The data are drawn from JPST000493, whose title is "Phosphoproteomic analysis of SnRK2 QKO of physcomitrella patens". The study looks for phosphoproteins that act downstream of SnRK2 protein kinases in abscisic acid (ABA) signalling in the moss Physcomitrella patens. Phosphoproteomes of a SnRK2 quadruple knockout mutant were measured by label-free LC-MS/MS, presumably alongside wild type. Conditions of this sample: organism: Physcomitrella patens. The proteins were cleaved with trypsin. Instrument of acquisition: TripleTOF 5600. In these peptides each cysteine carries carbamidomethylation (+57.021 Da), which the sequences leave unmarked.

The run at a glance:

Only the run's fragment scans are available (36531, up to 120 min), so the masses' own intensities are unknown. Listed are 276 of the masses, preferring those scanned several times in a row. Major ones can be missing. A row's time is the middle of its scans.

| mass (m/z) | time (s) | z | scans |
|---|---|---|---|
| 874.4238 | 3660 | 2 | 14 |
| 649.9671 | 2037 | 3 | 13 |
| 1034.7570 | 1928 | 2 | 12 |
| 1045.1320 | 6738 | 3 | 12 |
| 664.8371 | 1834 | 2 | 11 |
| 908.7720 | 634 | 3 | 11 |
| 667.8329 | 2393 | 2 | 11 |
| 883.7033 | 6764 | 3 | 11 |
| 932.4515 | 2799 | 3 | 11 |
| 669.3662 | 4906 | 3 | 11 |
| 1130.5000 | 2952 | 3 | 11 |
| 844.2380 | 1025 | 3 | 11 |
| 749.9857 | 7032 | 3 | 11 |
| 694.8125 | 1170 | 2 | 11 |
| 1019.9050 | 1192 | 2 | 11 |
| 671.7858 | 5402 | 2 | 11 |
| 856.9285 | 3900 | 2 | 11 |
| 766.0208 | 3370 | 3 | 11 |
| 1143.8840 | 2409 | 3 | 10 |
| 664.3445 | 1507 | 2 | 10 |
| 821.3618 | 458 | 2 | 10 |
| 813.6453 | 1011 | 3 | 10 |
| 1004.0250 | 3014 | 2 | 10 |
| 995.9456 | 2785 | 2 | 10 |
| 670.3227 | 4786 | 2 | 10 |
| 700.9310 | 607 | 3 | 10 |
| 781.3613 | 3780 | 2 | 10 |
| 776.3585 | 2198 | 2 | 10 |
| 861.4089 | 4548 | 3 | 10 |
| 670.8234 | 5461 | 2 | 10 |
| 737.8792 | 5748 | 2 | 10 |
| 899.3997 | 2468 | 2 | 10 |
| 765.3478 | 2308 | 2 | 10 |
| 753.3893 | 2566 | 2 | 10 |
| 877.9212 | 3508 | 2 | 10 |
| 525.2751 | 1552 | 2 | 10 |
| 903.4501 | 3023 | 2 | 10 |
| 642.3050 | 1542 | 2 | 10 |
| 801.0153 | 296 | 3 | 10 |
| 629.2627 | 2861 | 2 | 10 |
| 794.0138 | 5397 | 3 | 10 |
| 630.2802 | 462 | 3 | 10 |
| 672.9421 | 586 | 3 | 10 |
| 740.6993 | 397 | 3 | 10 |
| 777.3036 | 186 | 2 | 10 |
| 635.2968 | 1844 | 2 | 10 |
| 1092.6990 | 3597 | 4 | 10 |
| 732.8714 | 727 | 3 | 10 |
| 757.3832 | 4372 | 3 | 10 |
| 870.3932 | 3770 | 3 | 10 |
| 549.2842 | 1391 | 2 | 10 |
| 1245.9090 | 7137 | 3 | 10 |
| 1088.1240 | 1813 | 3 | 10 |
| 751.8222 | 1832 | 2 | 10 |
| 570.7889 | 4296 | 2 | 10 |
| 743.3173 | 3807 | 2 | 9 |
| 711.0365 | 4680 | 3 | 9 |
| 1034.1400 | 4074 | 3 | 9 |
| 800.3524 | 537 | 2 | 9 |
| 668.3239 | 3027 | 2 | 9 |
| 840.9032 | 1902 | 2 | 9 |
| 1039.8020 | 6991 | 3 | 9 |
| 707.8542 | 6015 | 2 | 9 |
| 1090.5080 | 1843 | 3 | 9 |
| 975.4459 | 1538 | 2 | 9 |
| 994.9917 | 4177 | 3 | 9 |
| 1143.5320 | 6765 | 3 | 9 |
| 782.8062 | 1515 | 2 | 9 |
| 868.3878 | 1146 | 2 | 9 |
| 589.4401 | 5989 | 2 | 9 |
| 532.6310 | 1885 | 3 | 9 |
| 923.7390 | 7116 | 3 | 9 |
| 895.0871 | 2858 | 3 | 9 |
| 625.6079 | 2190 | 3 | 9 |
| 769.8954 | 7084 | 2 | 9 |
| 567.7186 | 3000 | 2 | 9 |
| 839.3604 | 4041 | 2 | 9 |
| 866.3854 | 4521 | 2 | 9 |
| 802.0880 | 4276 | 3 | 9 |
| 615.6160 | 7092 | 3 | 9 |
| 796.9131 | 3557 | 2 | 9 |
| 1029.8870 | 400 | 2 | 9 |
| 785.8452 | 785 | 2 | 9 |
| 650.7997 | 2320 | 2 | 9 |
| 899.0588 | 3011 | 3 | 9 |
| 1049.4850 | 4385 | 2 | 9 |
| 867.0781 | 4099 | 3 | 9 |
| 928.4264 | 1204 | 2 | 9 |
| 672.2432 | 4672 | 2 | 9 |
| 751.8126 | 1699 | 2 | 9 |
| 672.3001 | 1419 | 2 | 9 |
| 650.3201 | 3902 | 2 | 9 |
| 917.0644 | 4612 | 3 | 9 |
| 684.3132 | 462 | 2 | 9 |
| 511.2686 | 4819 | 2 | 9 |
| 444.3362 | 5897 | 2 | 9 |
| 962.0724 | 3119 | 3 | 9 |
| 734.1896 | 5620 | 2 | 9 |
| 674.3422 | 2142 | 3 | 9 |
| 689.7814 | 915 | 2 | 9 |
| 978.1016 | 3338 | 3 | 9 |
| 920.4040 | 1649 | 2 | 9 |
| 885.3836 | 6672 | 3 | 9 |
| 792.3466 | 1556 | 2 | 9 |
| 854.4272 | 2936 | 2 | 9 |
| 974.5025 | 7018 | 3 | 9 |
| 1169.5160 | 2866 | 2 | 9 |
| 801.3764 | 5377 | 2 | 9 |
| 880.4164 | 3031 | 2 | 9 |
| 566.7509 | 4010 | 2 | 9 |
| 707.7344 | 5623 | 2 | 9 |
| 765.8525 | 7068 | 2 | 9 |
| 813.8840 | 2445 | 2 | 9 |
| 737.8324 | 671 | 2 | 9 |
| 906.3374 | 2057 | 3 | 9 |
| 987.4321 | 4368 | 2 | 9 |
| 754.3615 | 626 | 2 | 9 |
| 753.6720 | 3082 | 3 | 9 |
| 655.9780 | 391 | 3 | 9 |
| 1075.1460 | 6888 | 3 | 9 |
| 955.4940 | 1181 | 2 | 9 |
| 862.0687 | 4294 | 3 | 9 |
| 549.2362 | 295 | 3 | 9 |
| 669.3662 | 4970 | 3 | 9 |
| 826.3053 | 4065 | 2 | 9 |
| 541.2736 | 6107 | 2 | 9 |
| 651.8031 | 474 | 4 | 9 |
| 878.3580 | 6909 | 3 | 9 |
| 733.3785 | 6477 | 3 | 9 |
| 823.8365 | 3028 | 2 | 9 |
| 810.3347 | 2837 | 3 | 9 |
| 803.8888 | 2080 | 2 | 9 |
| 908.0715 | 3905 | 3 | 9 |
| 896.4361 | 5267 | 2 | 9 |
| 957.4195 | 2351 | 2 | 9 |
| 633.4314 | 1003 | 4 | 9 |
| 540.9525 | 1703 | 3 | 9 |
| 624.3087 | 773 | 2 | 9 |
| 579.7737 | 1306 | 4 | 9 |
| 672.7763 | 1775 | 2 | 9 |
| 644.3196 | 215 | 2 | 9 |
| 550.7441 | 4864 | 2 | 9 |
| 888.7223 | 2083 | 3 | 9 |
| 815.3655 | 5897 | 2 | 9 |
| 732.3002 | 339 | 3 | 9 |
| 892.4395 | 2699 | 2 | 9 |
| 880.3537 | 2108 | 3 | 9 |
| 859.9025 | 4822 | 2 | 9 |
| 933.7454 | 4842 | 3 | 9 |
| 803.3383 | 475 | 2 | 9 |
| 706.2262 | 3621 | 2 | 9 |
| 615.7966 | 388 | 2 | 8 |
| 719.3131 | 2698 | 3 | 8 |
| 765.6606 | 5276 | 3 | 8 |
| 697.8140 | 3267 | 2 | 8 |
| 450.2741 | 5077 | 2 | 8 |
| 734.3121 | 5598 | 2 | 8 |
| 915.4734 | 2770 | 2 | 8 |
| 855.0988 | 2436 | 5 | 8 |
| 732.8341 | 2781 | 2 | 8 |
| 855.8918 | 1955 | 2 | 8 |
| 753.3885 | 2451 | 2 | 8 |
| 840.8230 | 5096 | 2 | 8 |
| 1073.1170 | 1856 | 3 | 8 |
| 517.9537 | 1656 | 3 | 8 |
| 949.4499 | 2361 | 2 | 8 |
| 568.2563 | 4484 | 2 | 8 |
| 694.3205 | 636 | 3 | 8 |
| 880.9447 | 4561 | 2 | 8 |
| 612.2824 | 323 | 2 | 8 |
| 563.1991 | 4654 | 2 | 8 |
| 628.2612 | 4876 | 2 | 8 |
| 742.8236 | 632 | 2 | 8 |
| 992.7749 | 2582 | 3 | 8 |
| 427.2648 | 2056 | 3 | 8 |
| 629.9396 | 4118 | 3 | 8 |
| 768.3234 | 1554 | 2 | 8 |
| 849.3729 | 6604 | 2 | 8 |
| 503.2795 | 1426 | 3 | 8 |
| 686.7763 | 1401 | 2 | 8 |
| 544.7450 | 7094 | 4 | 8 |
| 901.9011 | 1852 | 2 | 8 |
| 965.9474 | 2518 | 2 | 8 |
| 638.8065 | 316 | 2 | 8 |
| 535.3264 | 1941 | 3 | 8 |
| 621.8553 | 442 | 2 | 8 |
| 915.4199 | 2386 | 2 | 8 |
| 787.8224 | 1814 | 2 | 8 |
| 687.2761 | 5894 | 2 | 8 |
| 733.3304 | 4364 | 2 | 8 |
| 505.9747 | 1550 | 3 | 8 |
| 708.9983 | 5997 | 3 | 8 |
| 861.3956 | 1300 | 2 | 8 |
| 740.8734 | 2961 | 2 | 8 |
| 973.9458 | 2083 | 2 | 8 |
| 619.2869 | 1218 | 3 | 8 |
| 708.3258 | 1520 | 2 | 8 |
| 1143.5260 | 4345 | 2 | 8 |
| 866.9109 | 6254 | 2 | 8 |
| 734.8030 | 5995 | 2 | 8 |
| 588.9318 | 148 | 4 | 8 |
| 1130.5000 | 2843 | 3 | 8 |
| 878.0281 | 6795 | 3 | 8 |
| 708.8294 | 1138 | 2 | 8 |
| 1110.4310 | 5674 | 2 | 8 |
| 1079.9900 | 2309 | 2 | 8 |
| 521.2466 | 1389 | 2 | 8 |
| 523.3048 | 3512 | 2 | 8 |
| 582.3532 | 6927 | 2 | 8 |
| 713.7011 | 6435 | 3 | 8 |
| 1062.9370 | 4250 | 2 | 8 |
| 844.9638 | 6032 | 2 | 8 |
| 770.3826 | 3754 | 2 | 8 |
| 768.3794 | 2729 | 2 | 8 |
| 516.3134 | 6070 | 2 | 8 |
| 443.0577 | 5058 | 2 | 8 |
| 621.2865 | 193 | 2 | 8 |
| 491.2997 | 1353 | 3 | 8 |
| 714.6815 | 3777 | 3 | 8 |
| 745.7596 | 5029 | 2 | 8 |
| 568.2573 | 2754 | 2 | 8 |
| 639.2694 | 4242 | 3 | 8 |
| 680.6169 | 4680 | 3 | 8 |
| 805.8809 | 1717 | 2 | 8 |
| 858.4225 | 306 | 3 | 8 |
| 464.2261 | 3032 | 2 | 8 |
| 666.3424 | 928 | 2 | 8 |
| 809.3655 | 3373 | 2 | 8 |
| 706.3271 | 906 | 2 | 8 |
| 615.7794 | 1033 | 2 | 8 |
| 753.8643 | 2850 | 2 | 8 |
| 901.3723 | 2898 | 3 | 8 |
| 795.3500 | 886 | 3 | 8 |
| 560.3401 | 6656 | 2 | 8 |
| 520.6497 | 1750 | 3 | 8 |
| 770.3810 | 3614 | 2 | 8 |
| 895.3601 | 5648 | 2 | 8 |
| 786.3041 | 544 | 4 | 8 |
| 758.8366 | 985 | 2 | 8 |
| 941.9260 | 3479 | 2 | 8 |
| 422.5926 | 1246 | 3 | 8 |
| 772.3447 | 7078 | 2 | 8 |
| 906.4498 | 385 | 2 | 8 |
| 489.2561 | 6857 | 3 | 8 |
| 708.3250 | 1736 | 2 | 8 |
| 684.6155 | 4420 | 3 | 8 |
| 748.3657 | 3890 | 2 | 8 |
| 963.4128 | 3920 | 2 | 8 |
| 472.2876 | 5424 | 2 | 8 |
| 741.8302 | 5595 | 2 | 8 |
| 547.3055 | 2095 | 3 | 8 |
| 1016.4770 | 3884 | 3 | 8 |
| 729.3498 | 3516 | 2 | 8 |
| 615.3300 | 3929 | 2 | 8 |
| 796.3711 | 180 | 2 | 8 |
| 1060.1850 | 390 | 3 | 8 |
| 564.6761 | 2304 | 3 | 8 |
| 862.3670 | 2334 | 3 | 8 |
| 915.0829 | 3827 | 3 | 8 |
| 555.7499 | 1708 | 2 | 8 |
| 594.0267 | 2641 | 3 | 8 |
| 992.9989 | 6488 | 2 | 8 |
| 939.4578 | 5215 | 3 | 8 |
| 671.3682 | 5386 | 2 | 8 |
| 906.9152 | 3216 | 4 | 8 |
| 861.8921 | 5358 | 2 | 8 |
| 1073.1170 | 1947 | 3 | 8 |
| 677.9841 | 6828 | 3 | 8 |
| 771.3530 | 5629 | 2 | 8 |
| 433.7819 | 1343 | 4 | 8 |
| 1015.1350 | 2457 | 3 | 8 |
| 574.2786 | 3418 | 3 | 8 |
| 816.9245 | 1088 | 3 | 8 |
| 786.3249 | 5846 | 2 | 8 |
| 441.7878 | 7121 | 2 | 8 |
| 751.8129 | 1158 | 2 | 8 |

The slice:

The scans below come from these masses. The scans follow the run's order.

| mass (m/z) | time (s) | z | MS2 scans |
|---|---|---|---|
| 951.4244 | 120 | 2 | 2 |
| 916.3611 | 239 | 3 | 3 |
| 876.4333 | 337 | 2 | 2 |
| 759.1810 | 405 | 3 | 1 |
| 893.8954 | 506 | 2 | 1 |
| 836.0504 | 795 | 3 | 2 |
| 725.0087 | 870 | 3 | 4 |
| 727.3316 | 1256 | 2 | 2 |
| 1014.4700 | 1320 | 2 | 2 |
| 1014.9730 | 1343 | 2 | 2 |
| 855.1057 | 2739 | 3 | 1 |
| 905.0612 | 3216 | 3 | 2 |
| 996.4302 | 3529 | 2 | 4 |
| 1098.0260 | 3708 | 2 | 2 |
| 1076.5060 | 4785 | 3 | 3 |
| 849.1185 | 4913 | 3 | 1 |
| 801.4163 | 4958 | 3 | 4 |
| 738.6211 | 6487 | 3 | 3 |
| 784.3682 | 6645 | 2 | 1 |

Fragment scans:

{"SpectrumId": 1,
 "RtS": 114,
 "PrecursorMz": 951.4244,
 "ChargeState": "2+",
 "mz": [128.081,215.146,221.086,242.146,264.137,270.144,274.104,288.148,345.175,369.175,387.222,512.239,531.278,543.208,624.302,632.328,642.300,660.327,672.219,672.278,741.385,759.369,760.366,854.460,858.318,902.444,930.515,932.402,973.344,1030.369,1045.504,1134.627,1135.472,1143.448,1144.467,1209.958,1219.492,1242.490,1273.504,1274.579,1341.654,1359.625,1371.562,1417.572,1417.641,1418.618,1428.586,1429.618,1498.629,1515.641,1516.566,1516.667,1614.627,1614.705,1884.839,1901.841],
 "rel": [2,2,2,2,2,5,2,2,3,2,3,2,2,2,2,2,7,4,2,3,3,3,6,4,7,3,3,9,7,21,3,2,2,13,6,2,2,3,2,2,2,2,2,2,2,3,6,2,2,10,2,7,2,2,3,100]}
Sequences that fit: {"TSVVSGEVIGDGEESS[Phospho]AAK": "60%", "TSVVSGEVIGDGEES[Phospho]SAAK": "40%"}
Localization is not certain.
Annotated peaks, assuming the first: 270.14: b3-H2O+ | 274.10: int SGE | 387.22: b4+ | 531.28: b6+ | 543.21: y5+ | 632.33: a7+ | 642.30: b7-H2O+ | 660.33: b7+ | 741.39: b8-H2O+ | 854.46: b9-H2O+ | 858.32: y8+ | 902.44: prec-H3PO4++ | 932.40: y10-H3PO4+ | 973.34: y9+ | 1030.37: y10+ | 1143.45: y11+ | 1359.63: b14+ | 1371.56: y13+ | 1417.64: y15-H3PO4+ | 1428.59: y14+ | 1515.64: y15+ | 1614.71: y16+ | 1901.84: prec+

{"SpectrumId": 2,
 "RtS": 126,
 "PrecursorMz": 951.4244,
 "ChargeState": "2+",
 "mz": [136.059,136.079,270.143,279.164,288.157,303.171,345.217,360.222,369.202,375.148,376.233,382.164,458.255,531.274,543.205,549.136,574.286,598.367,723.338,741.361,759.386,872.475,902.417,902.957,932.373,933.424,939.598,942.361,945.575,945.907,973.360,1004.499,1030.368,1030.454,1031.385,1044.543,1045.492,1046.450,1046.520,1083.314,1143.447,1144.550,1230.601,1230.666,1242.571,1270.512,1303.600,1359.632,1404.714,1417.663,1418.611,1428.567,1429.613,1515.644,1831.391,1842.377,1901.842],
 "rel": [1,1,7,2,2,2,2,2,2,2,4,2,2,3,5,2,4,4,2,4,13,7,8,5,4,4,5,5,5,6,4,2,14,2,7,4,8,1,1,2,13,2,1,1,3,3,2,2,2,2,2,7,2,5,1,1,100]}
Sequences that fit: {"TSVVSGEVIGDGEESS[Phospho]AAK": "60%", "TSVVSGEVIGDGEES[Phospho]SAAK": "40%"}
Localization is not certain.
Annotated peaks, assuming the first: 270.14: b3-H2O+ | 288.16: b3+ | 531.27: b6+ | 574.29: y6-H3PO4+ | 759.39: b8+ | 872.48: b9+ | 902.42: prec-H3PO4++ | 973.36: y9+ | 1030.37: y10+ | 1045.49: y11-H3PO4+ | 1143.45: y11+ | 1144.55: y12-H3PO4+ | 1230.60: b13+ | 1359.63: b14+ | 1417.66: y15-H3PO4+ | 1428.57: y14+ | 1515.64: y15+ | 1901.84: prec+

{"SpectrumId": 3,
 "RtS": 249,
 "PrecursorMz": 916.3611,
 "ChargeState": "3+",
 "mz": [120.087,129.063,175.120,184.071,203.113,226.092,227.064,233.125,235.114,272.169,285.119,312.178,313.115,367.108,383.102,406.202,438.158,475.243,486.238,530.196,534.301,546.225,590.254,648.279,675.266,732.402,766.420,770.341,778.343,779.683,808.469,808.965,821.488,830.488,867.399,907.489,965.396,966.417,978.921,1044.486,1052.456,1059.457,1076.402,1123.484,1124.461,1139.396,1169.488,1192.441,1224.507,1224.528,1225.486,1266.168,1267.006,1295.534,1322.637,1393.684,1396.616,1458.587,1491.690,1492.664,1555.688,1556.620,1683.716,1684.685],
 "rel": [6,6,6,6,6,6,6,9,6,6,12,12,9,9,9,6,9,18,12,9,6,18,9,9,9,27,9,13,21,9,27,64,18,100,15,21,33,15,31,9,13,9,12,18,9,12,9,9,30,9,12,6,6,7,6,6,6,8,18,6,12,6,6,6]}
Sequences that fit: {"TNS[Phospho]SSSFGSEGAPYATSAGGM[Oxidation]NDYHR": "35%", "T[Phospho]NSSSSFGSEGAPYATSAGGM[Oxidation]NDYHR": "35%", "TNSSS[Phospho]SFGSEGAPYATSAGGM[Oxidation]NDYHR": "5%", "TNSS[Phospho]SSFGSEGAPYATSAGGM[Oxidation]NDYHR": "5%"}
Localization is not certain.
Annotated peaks, assuming the first: 175.12: y1+ | 285.12: b3-H3PO4+ | 312.18: y2+ | 383.10: b3+ | 475.24: y3+ | 546.23: b6-H3PO4+ | 648.28: y12++ | 778.34: y14++ | 965.40: y8+ | 978.92: y19++ | 1052.46: y20++ | 1123.48: y10+ | 1192.44: b12+ | 1224.51: y11+ | 1295.53: y12+ | 1458.59: y13+ | 1555.69: y14+ | 1683.72: y16+ | 1684.69: b18-H3PO4+

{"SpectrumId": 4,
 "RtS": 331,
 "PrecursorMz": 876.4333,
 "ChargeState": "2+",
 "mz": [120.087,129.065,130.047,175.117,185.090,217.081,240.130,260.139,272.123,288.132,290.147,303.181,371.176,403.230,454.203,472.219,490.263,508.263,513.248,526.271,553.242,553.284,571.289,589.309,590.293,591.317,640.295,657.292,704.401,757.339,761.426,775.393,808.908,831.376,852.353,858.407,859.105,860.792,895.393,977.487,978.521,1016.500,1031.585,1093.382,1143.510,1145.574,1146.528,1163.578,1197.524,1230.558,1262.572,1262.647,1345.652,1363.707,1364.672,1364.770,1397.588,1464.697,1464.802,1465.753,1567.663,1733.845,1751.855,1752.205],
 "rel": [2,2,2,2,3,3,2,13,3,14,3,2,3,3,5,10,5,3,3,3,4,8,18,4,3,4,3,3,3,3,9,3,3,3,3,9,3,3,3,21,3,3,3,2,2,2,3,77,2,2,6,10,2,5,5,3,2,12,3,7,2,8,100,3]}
Sequences that fit: {"TWTTVWTDGLTSLDR": "99%"}
Annotated peaks: 175.12: y1+ | 260.14: a2+ | 288.13: b2+ | 290.15: y2+ | 371.18: b3-H2O+ | 403.23: y3+ | 472.22: b4-H2O+ | 490.26: y4+ | 571.29: b5-H2O+ | 589.31: b5+ | 591.32: y5+ | 704.40: y6+ | 761.43: y7+ | 775.39: b6+ | 858.41: b7-H2O+ | 977.49: y9+ | 1145.57: y10-H2O+ | 1146.53: y10-NH3+ | 1163.58: y10+ | 1262.65: y11+ | 1345.65: y12-H2O+ | 1363.71: y12+

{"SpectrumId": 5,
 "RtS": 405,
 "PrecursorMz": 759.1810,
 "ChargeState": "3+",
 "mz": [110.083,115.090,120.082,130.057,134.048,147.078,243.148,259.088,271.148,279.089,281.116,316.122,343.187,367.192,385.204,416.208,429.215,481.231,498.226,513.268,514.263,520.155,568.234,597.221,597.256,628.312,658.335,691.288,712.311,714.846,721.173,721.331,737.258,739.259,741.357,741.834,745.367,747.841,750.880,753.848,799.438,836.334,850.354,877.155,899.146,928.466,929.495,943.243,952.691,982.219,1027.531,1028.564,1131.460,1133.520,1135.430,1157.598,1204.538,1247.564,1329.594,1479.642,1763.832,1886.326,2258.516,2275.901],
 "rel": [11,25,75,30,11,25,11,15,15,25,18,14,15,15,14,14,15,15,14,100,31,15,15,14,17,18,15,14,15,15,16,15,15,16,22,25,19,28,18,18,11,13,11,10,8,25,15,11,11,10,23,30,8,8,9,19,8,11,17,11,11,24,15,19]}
Sequences that fit: not identified

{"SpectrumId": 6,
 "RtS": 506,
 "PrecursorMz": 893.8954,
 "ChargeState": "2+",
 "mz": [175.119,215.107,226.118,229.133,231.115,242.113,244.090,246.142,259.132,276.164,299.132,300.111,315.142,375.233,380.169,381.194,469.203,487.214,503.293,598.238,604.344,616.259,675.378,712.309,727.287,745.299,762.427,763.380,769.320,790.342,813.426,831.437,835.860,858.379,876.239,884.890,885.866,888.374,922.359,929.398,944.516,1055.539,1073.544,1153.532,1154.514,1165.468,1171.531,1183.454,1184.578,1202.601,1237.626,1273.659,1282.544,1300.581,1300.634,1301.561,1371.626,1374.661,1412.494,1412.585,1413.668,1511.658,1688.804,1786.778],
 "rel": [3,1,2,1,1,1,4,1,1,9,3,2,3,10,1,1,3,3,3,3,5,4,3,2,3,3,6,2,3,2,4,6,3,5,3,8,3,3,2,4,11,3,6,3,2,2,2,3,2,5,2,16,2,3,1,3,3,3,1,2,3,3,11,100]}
Sequences that fit: {"AGDATAEELS[Phospho]SATQVTR": "60%", "AGDATAEELSS[Phospho]ATQVTR": "40%"}
Localization is not certain.
Annotated peaks, assuming the first: 175.12: y1+ | 244.09: b3+ | 276.16: y2+ | 375.23: y3+ | 469.20: b6-H2O+ | 487.21: b6+ | 503.29: y4+ | 598.24: b7-H2O+ | 604.34: y5+ | 616.26: b7+ | 675.38: y6+ | 727.29: b8-H2O+ | 745.30: b8+ | 831.44: y8-H3PO4+ | 858.38: b9+ | 884.89: prec-H2O++ | 929.40: y8+ | 944.52: y9-H3PO4+ | 1073.54: y10-H3PO4+ | 1153.53: y10-H2O+ | 1154.51: y10-NH3+ | 1171.53: y10+ | 1183.45: b12+ | 1202.60: y11-H3PO4+ | 1273.66: y12-H3PO4+ | 1282.54: y11-H2O+ | 1300.58: y11+ | 1371.63: y12+ | 1374.66: y13-H3PO4+ | 1412.59: b14+ | 1413.67: b15-H3PO4+ | 1786.78: prec+

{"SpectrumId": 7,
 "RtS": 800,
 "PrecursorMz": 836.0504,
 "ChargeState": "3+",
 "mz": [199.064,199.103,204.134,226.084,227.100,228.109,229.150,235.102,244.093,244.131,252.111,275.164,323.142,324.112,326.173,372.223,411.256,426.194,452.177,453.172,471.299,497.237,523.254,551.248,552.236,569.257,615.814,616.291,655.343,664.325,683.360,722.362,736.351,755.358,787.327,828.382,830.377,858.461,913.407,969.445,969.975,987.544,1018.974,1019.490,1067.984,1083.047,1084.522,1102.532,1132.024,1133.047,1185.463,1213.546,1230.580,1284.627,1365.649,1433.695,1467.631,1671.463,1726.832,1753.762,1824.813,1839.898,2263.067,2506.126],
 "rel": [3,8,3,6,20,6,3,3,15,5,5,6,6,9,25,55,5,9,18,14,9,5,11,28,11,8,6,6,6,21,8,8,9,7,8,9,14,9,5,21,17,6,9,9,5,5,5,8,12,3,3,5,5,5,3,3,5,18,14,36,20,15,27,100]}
Sequences that fit: {"ENPEVLAGAES[Phospho]VQDEGSDKVPAGK": "90%"}
Annotated peaks: 204.13: y2+ | 226.08: b2-H2O+ | 244.09: b2+ | 244.13: int DK | 326.17: int PEV | 372.22: y4+ | 452.18: b4-H2O+ | 471.30: y5+ | 551.25: b5-H2O+ | 552.24: b5-NH3+ | 569.26: b5+ | 615.81: y12++ | 664.33: b6-H2O+ | 736.35: b7-NH3+ | 828.38: y17-H3PO4++ | 830.38: prec-NH3+++ | 858.46: y9+ | 969.45: y19++ | 969.98: y20-H3PO4++ | 1018.97: y20++ | 1067.98: b20++ | 1083.05: y22-H3PO4++ | 1084.52: y11-H2O+ | 1102.53: y11+ | 1132.02: y22++ | 1213.55: y12-NH3+ | 1230.58: y12+ | 1726.83: y18-H3PO4+ | 1753.76: y17+ | 1824.81: y18+ | 1839.90: y19-H3PO4+ | 2263.07: y22+ | 2506.13: prec+

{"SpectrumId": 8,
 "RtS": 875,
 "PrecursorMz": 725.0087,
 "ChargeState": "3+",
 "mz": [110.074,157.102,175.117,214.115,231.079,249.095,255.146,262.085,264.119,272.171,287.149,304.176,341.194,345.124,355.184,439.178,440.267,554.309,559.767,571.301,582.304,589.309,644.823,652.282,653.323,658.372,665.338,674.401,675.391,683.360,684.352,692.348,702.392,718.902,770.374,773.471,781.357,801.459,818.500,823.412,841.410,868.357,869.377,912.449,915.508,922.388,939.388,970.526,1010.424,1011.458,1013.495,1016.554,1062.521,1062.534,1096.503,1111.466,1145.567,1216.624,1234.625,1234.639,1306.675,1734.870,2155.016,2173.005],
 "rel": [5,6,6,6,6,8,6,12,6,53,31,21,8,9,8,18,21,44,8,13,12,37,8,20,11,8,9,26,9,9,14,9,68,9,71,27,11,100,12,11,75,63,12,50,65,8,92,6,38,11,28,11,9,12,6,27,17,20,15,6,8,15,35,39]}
Sequences that fit: {"FRPSTIVNM[Oxidation]TAASENVS[Phospho]PR": "99%"}
Annotated peaks: 175.12: y1+ | 255.15: y2-NH3+ | 262.09: int NM[Oxidation] | 272.17: y2+ | 287.15: b2-NH3+ | 304.18: b2+ | 341.19: y3-H3PO4+ | 439.18: y3+ | 440.27: y4-H3PO4+ | 554.31: y5-H3PO4+ | 571.30: b5-H2O+ | 582.30: b10++ | 589.31: b5+ | 644.82: b12-NH3++ | 652.28: y5+ | 653.32: b12++ | 674.40: a6+ | 683.36: y6-H3PO4+ | 692.35: prec-H3PO4+++ | 702.39: b6+ | 770.37: y7-H3PO4+ | 773.47: a7+ | 801.46: b7+ | 841.41: y8-H3PO4+ | 868.36: y7+ | 912.45: y9-H3PO4+ | 915.51: b8+ | 939.39: y8+ | 1010.42: y9+ | 1013.50: y10-H3PO4+ | 1062.53: b9+ | 1111.47: y10+ | 1145.57: b10-H2O+ | 1216.62: b11-H2O+ | 1234.63: b11+ | 1734.87: b16+ | 2173.01: prec+

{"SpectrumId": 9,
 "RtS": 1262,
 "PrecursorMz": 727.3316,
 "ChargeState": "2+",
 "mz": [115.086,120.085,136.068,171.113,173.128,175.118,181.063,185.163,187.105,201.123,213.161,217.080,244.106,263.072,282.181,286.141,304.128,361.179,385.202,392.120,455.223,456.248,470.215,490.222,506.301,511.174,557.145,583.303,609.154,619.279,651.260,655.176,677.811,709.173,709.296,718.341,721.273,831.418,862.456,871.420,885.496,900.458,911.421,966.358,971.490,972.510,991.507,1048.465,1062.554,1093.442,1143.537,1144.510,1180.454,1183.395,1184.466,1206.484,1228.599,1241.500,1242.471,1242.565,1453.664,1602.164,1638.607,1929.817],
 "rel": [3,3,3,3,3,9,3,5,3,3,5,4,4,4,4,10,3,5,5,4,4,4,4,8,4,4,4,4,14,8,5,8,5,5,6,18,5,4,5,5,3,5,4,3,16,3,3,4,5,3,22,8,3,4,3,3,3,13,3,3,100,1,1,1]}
Sequences that fit: {"VLGDAS[Phospho]IVEEGER": "99%"}
Annotated peaks: 175.12: y1+ | 185.16: a2+ | 213.16: b2+ | 286.14: int LGD | 361.18: y3+ | 385.20: b4+ | 456.25: b5+ | 490.22: y4+ | 619.28: y5+ | 677.81: y12++ | 718.34: y6+ | 831.42: y7+ | 900.46: y8-H3PO4+ | 971.49: y9-H3PO4+ | 1143.54: y11-H3PO4+ | 1184.47: y10+ | 1241.50: y11+

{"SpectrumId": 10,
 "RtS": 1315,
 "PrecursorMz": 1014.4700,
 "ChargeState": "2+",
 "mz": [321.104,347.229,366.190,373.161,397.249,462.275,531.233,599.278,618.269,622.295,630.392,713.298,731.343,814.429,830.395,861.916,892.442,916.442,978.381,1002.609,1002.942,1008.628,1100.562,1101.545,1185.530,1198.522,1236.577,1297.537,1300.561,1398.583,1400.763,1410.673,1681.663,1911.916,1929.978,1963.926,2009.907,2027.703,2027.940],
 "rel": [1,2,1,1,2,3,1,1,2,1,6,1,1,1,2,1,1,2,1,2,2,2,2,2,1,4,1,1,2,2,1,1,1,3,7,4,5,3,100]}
Sequences that fit: {"M[Oxidation]PQGTSLVSAQS[Phospho]DPSVLSK": "60%", "M[Oxidation]PQGTSLVS[Phospho]AQSDPSVLSK": "30%"}
Localization is not certain.
Annotated peaks, assuming the first: 347.23: y3+ | 373.16: b3+ | 531.23: b5+ | 618.27: b6+ | 630.39: y6+ | 731.34: b7+ | 814.43: y8-H3PO4+ | 830.40: b8+ | 892.44: y17++ | 1100.56: y11-H3PO4+ | 1198.52: y11+ | 1300.56: b13-H3PO4+ | 1398.58: b13+ | 1410.67: y13+

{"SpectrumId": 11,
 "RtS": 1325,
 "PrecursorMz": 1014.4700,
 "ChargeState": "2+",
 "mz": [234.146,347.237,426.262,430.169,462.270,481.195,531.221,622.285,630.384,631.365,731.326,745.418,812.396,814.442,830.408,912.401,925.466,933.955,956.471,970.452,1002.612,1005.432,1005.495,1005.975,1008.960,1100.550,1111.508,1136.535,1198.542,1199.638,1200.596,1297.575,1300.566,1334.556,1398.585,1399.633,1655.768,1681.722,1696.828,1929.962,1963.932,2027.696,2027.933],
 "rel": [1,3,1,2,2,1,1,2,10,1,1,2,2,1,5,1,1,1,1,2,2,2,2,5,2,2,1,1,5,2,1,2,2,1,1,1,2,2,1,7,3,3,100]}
Sequences that fit: {"M[Oxidation]PQGTSLVSAQS[Phospho]DPSVLSK": "99%"}
Annotated peaks: 234.15: y2+ | 430.17: b4+ | 531.22: b5+ | 630.38: y6+ | 731.33: b7+ | 745.42: y7+ | 812.40: b8-H2O+ | 814.44: y8-H3PO4+ | 830.41: b8+ | 912.40: y8+ | 970.45: b10-H2O+ | 1005.98: prec-NH3++ | 1100.55: y11-H3PO4+ | 1111.51: y10+ | 1198.54: y11+ | 1199.64: y12-H3PO4+ | 1300.57: b13-H3PO4+ | 1398.59: b13+ | 1655.77: y16+ | 1681.72: b16+ | 1696.83: b17-H3PO4+ | 2027.93: prec+

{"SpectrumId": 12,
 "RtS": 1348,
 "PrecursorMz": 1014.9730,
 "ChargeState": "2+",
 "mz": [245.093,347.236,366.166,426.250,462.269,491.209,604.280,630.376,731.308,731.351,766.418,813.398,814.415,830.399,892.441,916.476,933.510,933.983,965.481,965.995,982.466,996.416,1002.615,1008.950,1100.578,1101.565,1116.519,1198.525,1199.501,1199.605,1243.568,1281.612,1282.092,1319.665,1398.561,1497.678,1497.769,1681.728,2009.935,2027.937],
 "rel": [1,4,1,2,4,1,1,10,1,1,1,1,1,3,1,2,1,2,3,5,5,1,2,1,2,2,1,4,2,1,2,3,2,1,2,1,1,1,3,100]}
Sequences that fit: {"M[Oxidation]PQGTSLVSAQS[Phospho]DPSVLSK via the M+1 peak": "35%"}
Annotated peaks: 245.09: b2+ | 347.24: y3+ | 630.38: y6+ | 731.35: b7+ | 814.42: y8-H3PO4+ | 830.40: b8+ | 892.44: y17++ | 965.48: prec-H3PO4++ | 982.47: prec-CH4SO++ | 1100.58: y11-H3PO4+ | 1116.52: b11+ | 1198.53: y11+ | 1199.61: y12-H3PO4+ | 1398.56: b13+ | 1681.73: b16+ | 2027.94: prec+

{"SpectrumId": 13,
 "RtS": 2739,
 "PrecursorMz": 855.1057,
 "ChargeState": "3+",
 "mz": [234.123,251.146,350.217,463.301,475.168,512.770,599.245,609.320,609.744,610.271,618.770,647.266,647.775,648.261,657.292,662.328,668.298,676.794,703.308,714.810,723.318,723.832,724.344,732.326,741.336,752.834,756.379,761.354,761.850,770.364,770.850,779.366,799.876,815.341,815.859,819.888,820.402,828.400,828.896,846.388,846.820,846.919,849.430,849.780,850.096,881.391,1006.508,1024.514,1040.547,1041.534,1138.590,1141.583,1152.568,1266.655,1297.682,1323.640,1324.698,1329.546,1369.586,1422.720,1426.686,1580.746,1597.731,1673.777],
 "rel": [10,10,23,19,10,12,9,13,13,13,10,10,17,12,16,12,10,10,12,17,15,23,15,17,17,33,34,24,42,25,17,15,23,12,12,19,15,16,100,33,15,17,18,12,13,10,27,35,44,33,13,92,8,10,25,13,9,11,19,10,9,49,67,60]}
Sequences that fit: {"IHVLPFDDSIEGVTGNLFDAYLK": "99%"}
Annotated peaks: 251.15: b2+ | 350.22: b3+ | 463.30: b4+ | 609.32: y5+ | 662.33: b12++ | 756.38: y6+ | 849.43: prec-NH3+++ | 1006.51: b9-H2O+ | 1024.51: b9+ | 1040.55: y9+ | 1141.58: y10+ | 1152.57: b21++ | 1266.66: b11+ | 1297.68: y12+ | 1323.64: b12+ | 1422.72: b13+

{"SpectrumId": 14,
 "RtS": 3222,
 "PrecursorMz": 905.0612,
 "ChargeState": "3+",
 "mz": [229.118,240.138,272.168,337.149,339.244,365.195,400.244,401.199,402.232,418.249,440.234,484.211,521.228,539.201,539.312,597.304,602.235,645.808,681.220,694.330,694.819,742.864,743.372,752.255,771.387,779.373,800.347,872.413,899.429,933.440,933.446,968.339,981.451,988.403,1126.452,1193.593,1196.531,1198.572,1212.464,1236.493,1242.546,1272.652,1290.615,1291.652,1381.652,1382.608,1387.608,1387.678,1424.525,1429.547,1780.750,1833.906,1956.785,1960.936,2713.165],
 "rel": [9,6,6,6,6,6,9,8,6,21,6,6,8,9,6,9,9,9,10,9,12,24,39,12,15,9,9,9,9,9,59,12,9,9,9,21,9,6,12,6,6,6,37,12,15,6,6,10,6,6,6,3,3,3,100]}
Sequences that fit: {"GASS[Phospho]PSNASEGFGPPPPYPGSDESTLK": "65%", "GAS[Phospho]SPSNASEGFGPPPPYPGSDESTLK": "15%", "GASSPS[Phospho]NASEGFGPPPPYPGSDESTLK": "10%"}
Localization is not certain.
Annotated peaks, assuming the first: 645.81: y12++ | 681.22: b7+ | 694.33: y13++ | 742.86: y14++ | 743.37: y14++ M+1 | 752.26: b8+ | 771.39: y15++ | 779.37: y7+ | 872.41: prec-H3PO4+++ | 933.45: y9+ | 968.34: b10+ | 981.45: y19++ | 1290.62: y12+ | 1387.68: y13+ | 2713.17: prec+

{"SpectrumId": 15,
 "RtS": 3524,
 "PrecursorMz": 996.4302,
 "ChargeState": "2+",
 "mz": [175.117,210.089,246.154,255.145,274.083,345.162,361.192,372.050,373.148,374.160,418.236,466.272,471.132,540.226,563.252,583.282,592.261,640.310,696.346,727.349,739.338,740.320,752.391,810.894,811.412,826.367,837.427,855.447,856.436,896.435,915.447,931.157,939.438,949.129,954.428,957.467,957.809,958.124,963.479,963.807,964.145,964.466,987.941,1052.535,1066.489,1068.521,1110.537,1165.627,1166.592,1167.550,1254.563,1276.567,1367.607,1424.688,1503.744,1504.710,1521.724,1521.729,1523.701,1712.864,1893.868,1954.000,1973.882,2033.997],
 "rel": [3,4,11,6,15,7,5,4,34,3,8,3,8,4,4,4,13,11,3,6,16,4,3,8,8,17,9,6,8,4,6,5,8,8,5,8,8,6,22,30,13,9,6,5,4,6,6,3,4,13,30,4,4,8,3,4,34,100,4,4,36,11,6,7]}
Sequences that fit: {"M[Oxidation]GS[Phospho]VPGLSGGNLSFSGSDAR": "99%"}
Annotated peaks: 175.12: y1+ | 246.15: y2+ | 274.08: b3-H3PO4+ | 373.15: b4-H3PO4+ | 471.13: b4+ | 592.26: y6+ | 640.31: b7-H3PO4+ | 727.35: b8-H3PO4+ | 739.34: y7+ | 810.89: y17++ | 826.37: y8+ | 939.44: y9+ | 1068.52: b12-H3PO4+ | 1110.54: y11+ | 1167.55: y12+ | 1254.56: y13+ | 1424.69: y15+ | 1503.74: y16-H2O+ | 1504.71: y16-NH3+ | 1521.73: y16+

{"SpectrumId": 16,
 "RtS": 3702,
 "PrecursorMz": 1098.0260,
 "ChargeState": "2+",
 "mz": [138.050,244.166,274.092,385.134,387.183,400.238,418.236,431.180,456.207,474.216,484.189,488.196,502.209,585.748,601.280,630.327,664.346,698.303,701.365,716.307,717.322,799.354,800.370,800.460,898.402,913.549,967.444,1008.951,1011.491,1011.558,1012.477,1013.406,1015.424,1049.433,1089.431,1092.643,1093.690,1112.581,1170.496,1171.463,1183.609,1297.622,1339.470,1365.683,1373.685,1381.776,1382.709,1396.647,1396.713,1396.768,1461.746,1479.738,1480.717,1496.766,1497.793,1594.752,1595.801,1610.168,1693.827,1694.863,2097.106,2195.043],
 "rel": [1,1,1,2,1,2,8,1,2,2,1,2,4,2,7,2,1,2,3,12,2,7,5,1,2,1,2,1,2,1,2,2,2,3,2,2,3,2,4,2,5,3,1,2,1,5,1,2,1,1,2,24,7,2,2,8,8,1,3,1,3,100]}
Sequences that fit: {"VESDAVDPQAATLVSAES[Phospho]VVK": "70%", "VESDAVDPQAATLVS[Phospho]AESVVK": "30%"}
Localization is not certain.
Annotated peaks, assuming the first: 387.18: int VSAE | 431.18: b4+ | 474.22: a5+ | 502.21: b5+ | 601.28: b6+ | 698.30: b7-H2O+ | 716.31: b7+ | 799.35: y7+ | 800.46: y8-H3PO4+ | 913.55: y9-H3PO4+ | 1012.48: b10+ | 1112.58: y10+ | 1183.61: y11+ | 1297.62: b13+ | 1365.68: y13-NH3+ | 1381.78: y14-H3PO4+ | 1382.71: y13+ | 1396.71: b14+ | 1461.75: y14-H2O+ | 1479.74: y14+ | 1496.77: y15-H3PO4+ | 1594.75: y15+ | 1693.83: y16+ | 2195.04: prec+

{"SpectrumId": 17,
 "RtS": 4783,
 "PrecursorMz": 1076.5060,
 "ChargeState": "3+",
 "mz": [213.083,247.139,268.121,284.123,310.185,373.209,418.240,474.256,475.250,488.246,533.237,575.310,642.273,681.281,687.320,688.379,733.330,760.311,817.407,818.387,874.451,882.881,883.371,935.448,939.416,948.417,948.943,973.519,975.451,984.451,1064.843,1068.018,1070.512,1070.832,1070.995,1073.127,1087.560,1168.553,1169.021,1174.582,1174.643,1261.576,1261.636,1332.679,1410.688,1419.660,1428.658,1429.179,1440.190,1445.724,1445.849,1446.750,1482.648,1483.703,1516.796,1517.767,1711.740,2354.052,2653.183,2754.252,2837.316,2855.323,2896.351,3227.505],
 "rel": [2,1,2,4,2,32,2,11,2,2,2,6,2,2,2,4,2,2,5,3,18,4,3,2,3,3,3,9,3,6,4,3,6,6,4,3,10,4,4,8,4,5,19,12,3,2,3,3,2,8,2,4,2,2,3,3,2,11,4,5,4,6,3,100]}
Sequences that fit: {"ETT[Phospho]PADTM[Oxidation]PRVESSLALASSNVGEITTPEK": "35%", "ETTPADTM[Oxidation]PRVES[Phospho]SLALASSNVGEITTPEK": "20%", "ETTPADT[Phospho]M[Oxidation]PRVESSLALASSNVGEITTPEK": "10%", "ET[Phospho]TPADTM[Oxidation]PRVESSLALASSNVGEITTPEK": "10%"}
Localization is not certain.
Annotated peaks, assuming the first: 213.08: b2-H2O+ | 284.12: int PAD | 373.21: y3+ | 474.26: y4+ | 575.31: y5+ | 688.38: y6+ | 874.45: y8+ | 882.88: b16-H2O++ | 883.37: b16-NH3++ | 939.42: b17-H2O++ | 948.42: b17++ | 973.52: y9+ | 975.45: b18-NH3++ | 1070.51: prec-H2O+++ | 1070.83: prec-NH3+++ | 1071.00: b20++ | 1087.56: y10+ | 1169.02: b22-NH3++ | 1174.58: y11+ | 1261.58: b24-H2O++ | 1261.64: y12+ | 1332.68: y13+ | 1419.66: b27-NH3++ | 1445.72: y14+ | 1516.80: y15+ | 1711.74: b15+ | 2354.05: b22+ | 2653.18: b25+ | 2754.25: b26+ | 2837.32: b27-H2O+ | 2855.32: b27+ | 3227.51: prec+

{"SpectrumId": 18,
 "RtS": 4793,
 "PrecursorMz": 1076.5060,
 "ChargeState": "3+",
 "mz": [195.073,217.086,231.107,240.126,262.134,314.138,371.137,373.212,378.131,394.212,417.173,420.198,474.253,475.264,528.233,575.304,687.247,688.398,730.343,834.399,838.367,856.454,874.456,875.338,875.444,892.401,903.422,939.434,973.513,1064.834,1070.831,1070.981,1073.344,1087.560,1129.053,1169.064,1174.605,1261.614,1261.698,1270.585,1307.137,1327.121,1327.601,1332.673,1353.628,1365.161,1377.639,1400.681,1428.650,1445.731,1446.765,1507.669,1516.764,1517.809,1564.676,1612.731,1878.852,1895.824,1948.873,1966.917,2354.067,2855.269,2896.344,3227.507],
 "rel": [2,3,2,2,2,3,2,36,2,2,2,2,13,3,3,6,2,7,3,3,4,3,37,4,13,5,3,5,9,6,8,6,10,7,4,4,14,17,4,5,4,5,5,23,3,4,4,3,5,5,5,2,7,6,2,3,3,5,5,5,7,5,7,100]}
Sequences that fit: {"ETTPADTM[Oxidation]PRVESS[Phospho]LALASSNVGEITTPEK": "35%", "ETTPADTM[Oxidation]PRVES[Phospho]SLALASSNVGEITTPEK": "30%", "ETTPADT[Phospho]M[Oxidation]PRVESSLALASSNVGEITTPEK": "15%", "ETT[Phospho]PADTM[Oxidation]PRVESSLALASSNVGEITTPEK": "5%"}
Localization is not certain.
Annotated peaks, assuming the first: 314.14: b3-H2O+ | 373.21: y3+ | 474.25: y4+ | 575.30: y5+ | 688.40: y6+ | 856.45: y8-H2O+ | 874.46: y8+ | 939.43: b17-H2O++ | 973.51: y9+ | 1070.83: prec-NH3+++ | 1070.98: b20++ | 1087.56: y10+ | 1174.61: y11+ | 1261.61: y12+ | 1270.59: b24++ | 1307.14: y24++ | 1327.12: b25++ | 1327.60: b12-NH3+ | 1332.67: y13+ | 1377.64: b26++ | 1445.73: y14+ | 1516.76: y15+ | 1878.85: b17-NH3+ | 1895.82: b17+ | 1948.87: b18-H2O+ | 1966.92: b18+ | 2354.07: b22+ | 2855.27: b27+ | 2896.34: y27+ | 3227.51: prec+

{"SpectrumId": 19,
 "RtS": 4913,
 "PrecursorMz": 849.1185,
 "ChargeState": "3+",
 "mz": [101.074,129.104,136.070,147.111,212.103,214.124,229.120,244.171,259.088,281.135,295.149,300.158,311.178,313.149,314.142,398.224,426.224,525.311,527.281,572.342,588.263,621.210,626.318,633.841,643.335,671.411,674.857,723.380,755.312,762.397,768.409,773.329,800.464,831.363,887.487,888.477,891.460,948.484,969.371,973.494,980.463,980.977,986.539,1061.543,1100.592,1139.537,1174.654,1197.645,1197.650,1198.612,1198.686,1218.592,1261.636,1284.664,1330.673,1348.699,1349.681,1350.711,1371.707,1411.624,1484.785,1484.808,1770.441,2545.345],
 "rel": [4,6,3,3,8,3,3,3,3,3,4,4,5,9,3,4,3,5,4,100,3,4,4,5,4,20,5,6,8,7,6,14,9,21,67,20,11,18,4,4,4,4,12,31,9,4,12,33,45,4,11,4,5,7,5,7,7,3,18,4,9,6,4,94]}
Sequences that fit: {"LKEEYVEGILSSPNVSEVPSQLK": "99%"}
Annotated peaks: 147.11: y1+ | 212.10: int PN | 229.12: int VE | 300.16: int EGI | 313.15: int PSQ | 572.34: y5+ | 626.32: int PNVSEV | 633.84: y12-H2O++ | 671.41: y6+ | 674.86: b12++ | 723.38: b13++ | 762.40: b6+ | 800.46: y7+ | 887.49: y8+ | 891.46: b7+ | 948.48: b8+ | 986.54: y9+ | 1061.54: b9+ | 1100.59: y10+ | 1174.65: b10+ | 1197.65: y11+ | 1284.66: y12+ | 1330.67: b12-H2O+ | 1348.70: b12+ | 1371.71: y13+ | 1484.79: y14+ | 2545.35: prec+

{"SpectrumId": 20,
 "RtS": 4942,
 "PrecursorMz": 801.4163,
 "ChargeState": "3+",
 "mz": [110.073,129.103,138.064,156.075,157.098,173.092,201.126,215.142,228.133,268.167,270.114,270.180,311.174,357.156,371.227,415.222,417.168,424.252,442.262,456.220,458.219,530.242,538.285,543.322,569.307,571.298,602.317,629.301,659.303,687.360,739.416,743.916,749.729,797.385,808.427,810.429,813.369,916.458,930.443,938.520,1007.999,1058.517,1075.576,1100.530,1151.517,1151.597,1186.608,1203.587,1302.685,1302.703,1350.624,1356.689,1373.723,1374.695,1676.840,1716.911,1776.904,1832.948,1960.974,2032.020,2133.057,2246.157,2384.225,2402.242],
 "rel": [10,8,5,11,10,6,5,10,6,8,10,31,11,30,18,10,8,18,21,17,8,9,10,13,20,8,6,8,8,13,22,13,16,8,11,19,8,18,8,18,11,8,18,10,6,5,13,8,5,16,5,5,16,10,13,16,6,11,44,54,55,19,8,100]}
Sequences that fit: {"GVITAEDTELAVQHGAAGIIVSNH": "99%"}
Annotated peaks: 110.07: H immonium | 129.10: a2+ | 156.08: y1+ | 157.10: b2+ | 173.09: int TA | 228.13: int VQ | 270.11: y2+ | 270.18: b3+ | 357.16: y3+ | 371.23: b4+ | 424.25: b5-H2O+ | 442.26: b5+ | 456.22: y4+ | 538.29: y11++ | 569.31: y5+ | 571.30: b6+ | 602.32: y12++ | 687.36: y14++ | 739.42: y7+ | 743.92: y15++ | 808.43: y16++ | 916.46: y18++ | 938.52: y10+ | 1008.00: y20-NH3++ | 1058.52: y11-NH3+ | 1075.58: y11+ | 1100.53: b11+ | 1186.61: y12-NH3+ | 1302.69: y13+ | 1356.69: y14-NH3+ | 1373.72: y14+ | 1716.91: y17+ | 1960.97: y19+ | 2032.02: y20+ | 2133.06: y21+ | 2246.16: y22+ | 2402.24: prec+

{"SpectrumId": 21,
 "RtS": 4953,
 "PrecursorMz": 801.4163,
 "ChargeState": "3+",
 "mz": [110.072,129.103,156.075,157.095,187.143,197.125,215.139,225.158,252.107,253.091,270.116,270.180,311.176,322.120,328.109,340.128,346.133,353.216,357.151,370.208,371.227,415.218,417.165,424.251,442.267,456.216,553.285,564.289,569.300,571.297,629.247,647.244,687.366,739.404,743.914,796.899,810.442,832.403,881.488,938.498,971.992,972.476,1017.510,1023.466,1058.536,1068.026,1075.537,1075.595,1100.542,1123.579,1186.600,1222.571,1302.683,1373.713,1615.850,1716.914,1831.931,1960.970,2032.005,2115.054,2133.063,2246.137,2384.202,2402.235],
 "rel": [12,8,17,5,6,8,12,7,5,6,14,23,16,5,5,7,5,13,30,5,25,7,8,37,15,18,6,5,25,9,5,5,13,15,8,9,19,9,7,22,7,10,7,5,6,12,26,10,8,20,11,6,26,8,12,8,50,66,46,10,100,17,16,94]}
Same precursor as scan 20 and at about the same time. Shared peaks include scan 20's y14+, y14++, y15++, y17+, y19+, y20+, y21+ and y22+.
Sequences that fit: {"GVITAEDTELAVQHGAAGIIVSNH": "99%"}
Annotated peaks: 110.07: H immonium | 129.10: a2+ | 156.08: y1+ | 157.10: b2+ | 187.14: int IT-CO | 215.14: int IT | 252.11: y2-H2O+ | 253.09: y2-NH3+ | 270.12: y2+ | 270.18: b3+ | 340.13: y3-NH3+ | 353.22: b4-H2O+ | 357.15: y3+ | 370.21: y7++ | 371.23: b4+ | 415.22: int ITAE | 424.25: b5-H2O+ | 442.27: b5+ | 456.22: y4+ | 569.30: y5+ | 571.30: b6+ | 687.37: y14++ | 739.40: y7+ | 743.91: y15++ | 796.90: b16++ | 810.44: y8+ | 832.40: b17++ | 881.49: y9+ | 938.50: y10+ | 971.99: y19-H2O++ | 972.48: y19-NH3++ | 1058.54: y11-NH3+ | 1100.54: b11+ | 1123.58: y22++ | 1186.60: y12-NH3+ | 1302.68: y13+ | 1373.71: y14+ | 1615.85: y16+ | 1716.91: y17+ | 1831.93: y18+ | 1960.97: y19+ | 2032.01: y20+ | 2115.05: y21-H2O+ | 2133.06: y21+ | 2246.14: y22+ | 2402.24: prec+

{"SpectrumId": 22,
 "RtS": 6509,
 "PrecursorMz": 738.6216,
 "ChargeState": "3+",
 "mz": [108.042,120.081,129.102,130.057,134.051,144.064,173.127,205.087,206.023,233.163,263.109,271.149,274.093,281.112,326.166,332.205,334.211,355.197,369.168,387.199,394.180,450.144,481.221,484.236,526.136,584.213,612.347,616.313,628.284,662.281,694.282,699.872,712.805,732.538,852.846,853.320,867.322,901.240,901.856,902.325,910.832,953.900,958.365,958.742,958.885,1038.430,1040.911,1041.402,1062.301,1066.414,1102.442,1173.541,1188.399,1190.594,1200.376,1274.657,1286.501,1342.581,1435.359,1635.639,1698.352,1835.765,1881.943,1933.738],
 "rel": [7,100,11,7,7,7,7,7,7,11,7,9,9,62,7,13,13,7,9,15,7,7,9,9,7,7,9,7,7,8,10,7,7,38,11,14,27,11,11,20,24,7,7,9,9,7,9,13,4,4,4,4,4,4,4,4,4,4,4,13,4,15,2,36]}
Sequences that fit: {"KEEPKEES[Phospho]DDDM[Oxidation]GFSLFD": "90%"}
Annotated peaks: 120.08: F immonium | 281.11: y2+ | 355.20: int EPK | 481.22: y4+ | 484.24: b4+ | 867.32: b14++ | 902.33: b15-NH3++ | 910.83: b15++ | 958.37: b16-H2O++ | 1040.91: b17++ | 1635.64: b14-H3PO4+ | 1835.77: b16-H3PO4+ | 1933.74: b16+

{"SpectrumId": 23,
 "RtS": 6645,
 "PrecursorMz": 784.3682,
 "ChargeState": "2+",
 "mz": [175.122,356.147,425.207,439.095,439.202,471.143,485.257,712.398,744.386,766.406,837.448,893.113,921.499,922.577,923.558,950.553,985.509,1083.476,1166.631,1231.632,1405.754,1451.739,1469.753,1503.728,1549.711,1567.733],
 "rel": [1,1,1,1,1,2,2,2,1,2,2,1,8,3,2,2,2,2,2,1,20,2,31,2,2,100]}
Sequences that fit: {"SGPSRPLAAIM[Oxidation]S[Phospho]ER": "90%"}
Annotated peaks: 175.12: y1+ | 766.41: b8+ | 837.45: b9+ | 950.55: b10+ | 985.51: y9-H3PO4+ | 1083.48: y9+

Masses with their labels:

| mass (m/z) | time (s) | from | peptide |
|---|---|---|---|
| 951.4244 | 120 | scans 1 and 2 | TSVVSGEVIGDGEESS[Phospho]AAK (site uncertain) |
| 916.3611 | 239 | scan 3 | TNS[Phospho]SSSFGSEGAPYATSAGGM[Oxidation]NDYHR (site uncertain) |
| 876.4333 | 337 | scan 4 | TWTTVWTDGLTSLDR |
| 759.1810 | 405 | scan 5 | unassigned |
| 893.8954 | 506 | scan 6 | AGDATAEELS[Phospho]SATQVTR (site uncertain) |
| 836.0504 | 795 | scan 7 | ENPEVLAGAES[Phospho]VQDEGSDKVPAGK |
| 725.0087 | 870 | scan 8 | FRPSTIVNM[Oxidation]TAASENVS[Phospho]PR |
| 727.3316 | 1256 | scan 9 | VLGDAS[Phospho]IVEEGER |
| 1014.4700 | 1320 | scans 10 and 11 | M[Oxidation]PQGTSLVSAQS[Phospho]DPSVLSK |
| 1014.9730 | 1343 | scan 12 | M[Oxidation]PQGTSLVSAQS[Phospho]DPSVLSK via the M+1 peak (only a guess) |
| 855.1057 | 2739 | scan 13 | IHVLPFDDSIEGVTGNLFDAYLK |
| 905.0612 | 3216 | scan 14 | GASS[Phospho]PSNASEGFGPPPPYPGSDESTLK (site uncertain) |
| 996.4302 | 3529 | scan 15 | M[Oxidation]GS[Phospho]VPGLSGGNLSFSGSDAR |
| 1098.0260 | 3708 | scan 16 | VESDAVDPQAATLVSAES[Phospho]VVK (site uncertain) |
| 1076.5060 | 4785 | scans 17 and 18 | ETT[Phospho]PADTM[Oxidation]PRVESSLALASSNVGEITTPEK (only a guess) |
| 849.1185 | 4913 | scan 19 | LKEEYVEGILSSPNVSEVPSQLK |
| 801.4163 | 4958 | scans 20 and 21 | GVITAEDTELAVQHGAAGIIVSNH |
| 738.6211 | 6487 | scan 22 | KEEPKEES[Phospho]DDDM[Oxidation]GFSLFD |
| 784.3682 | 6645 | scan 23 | SGPSRPLAAIM[Oxidation]S[Phospho]ER |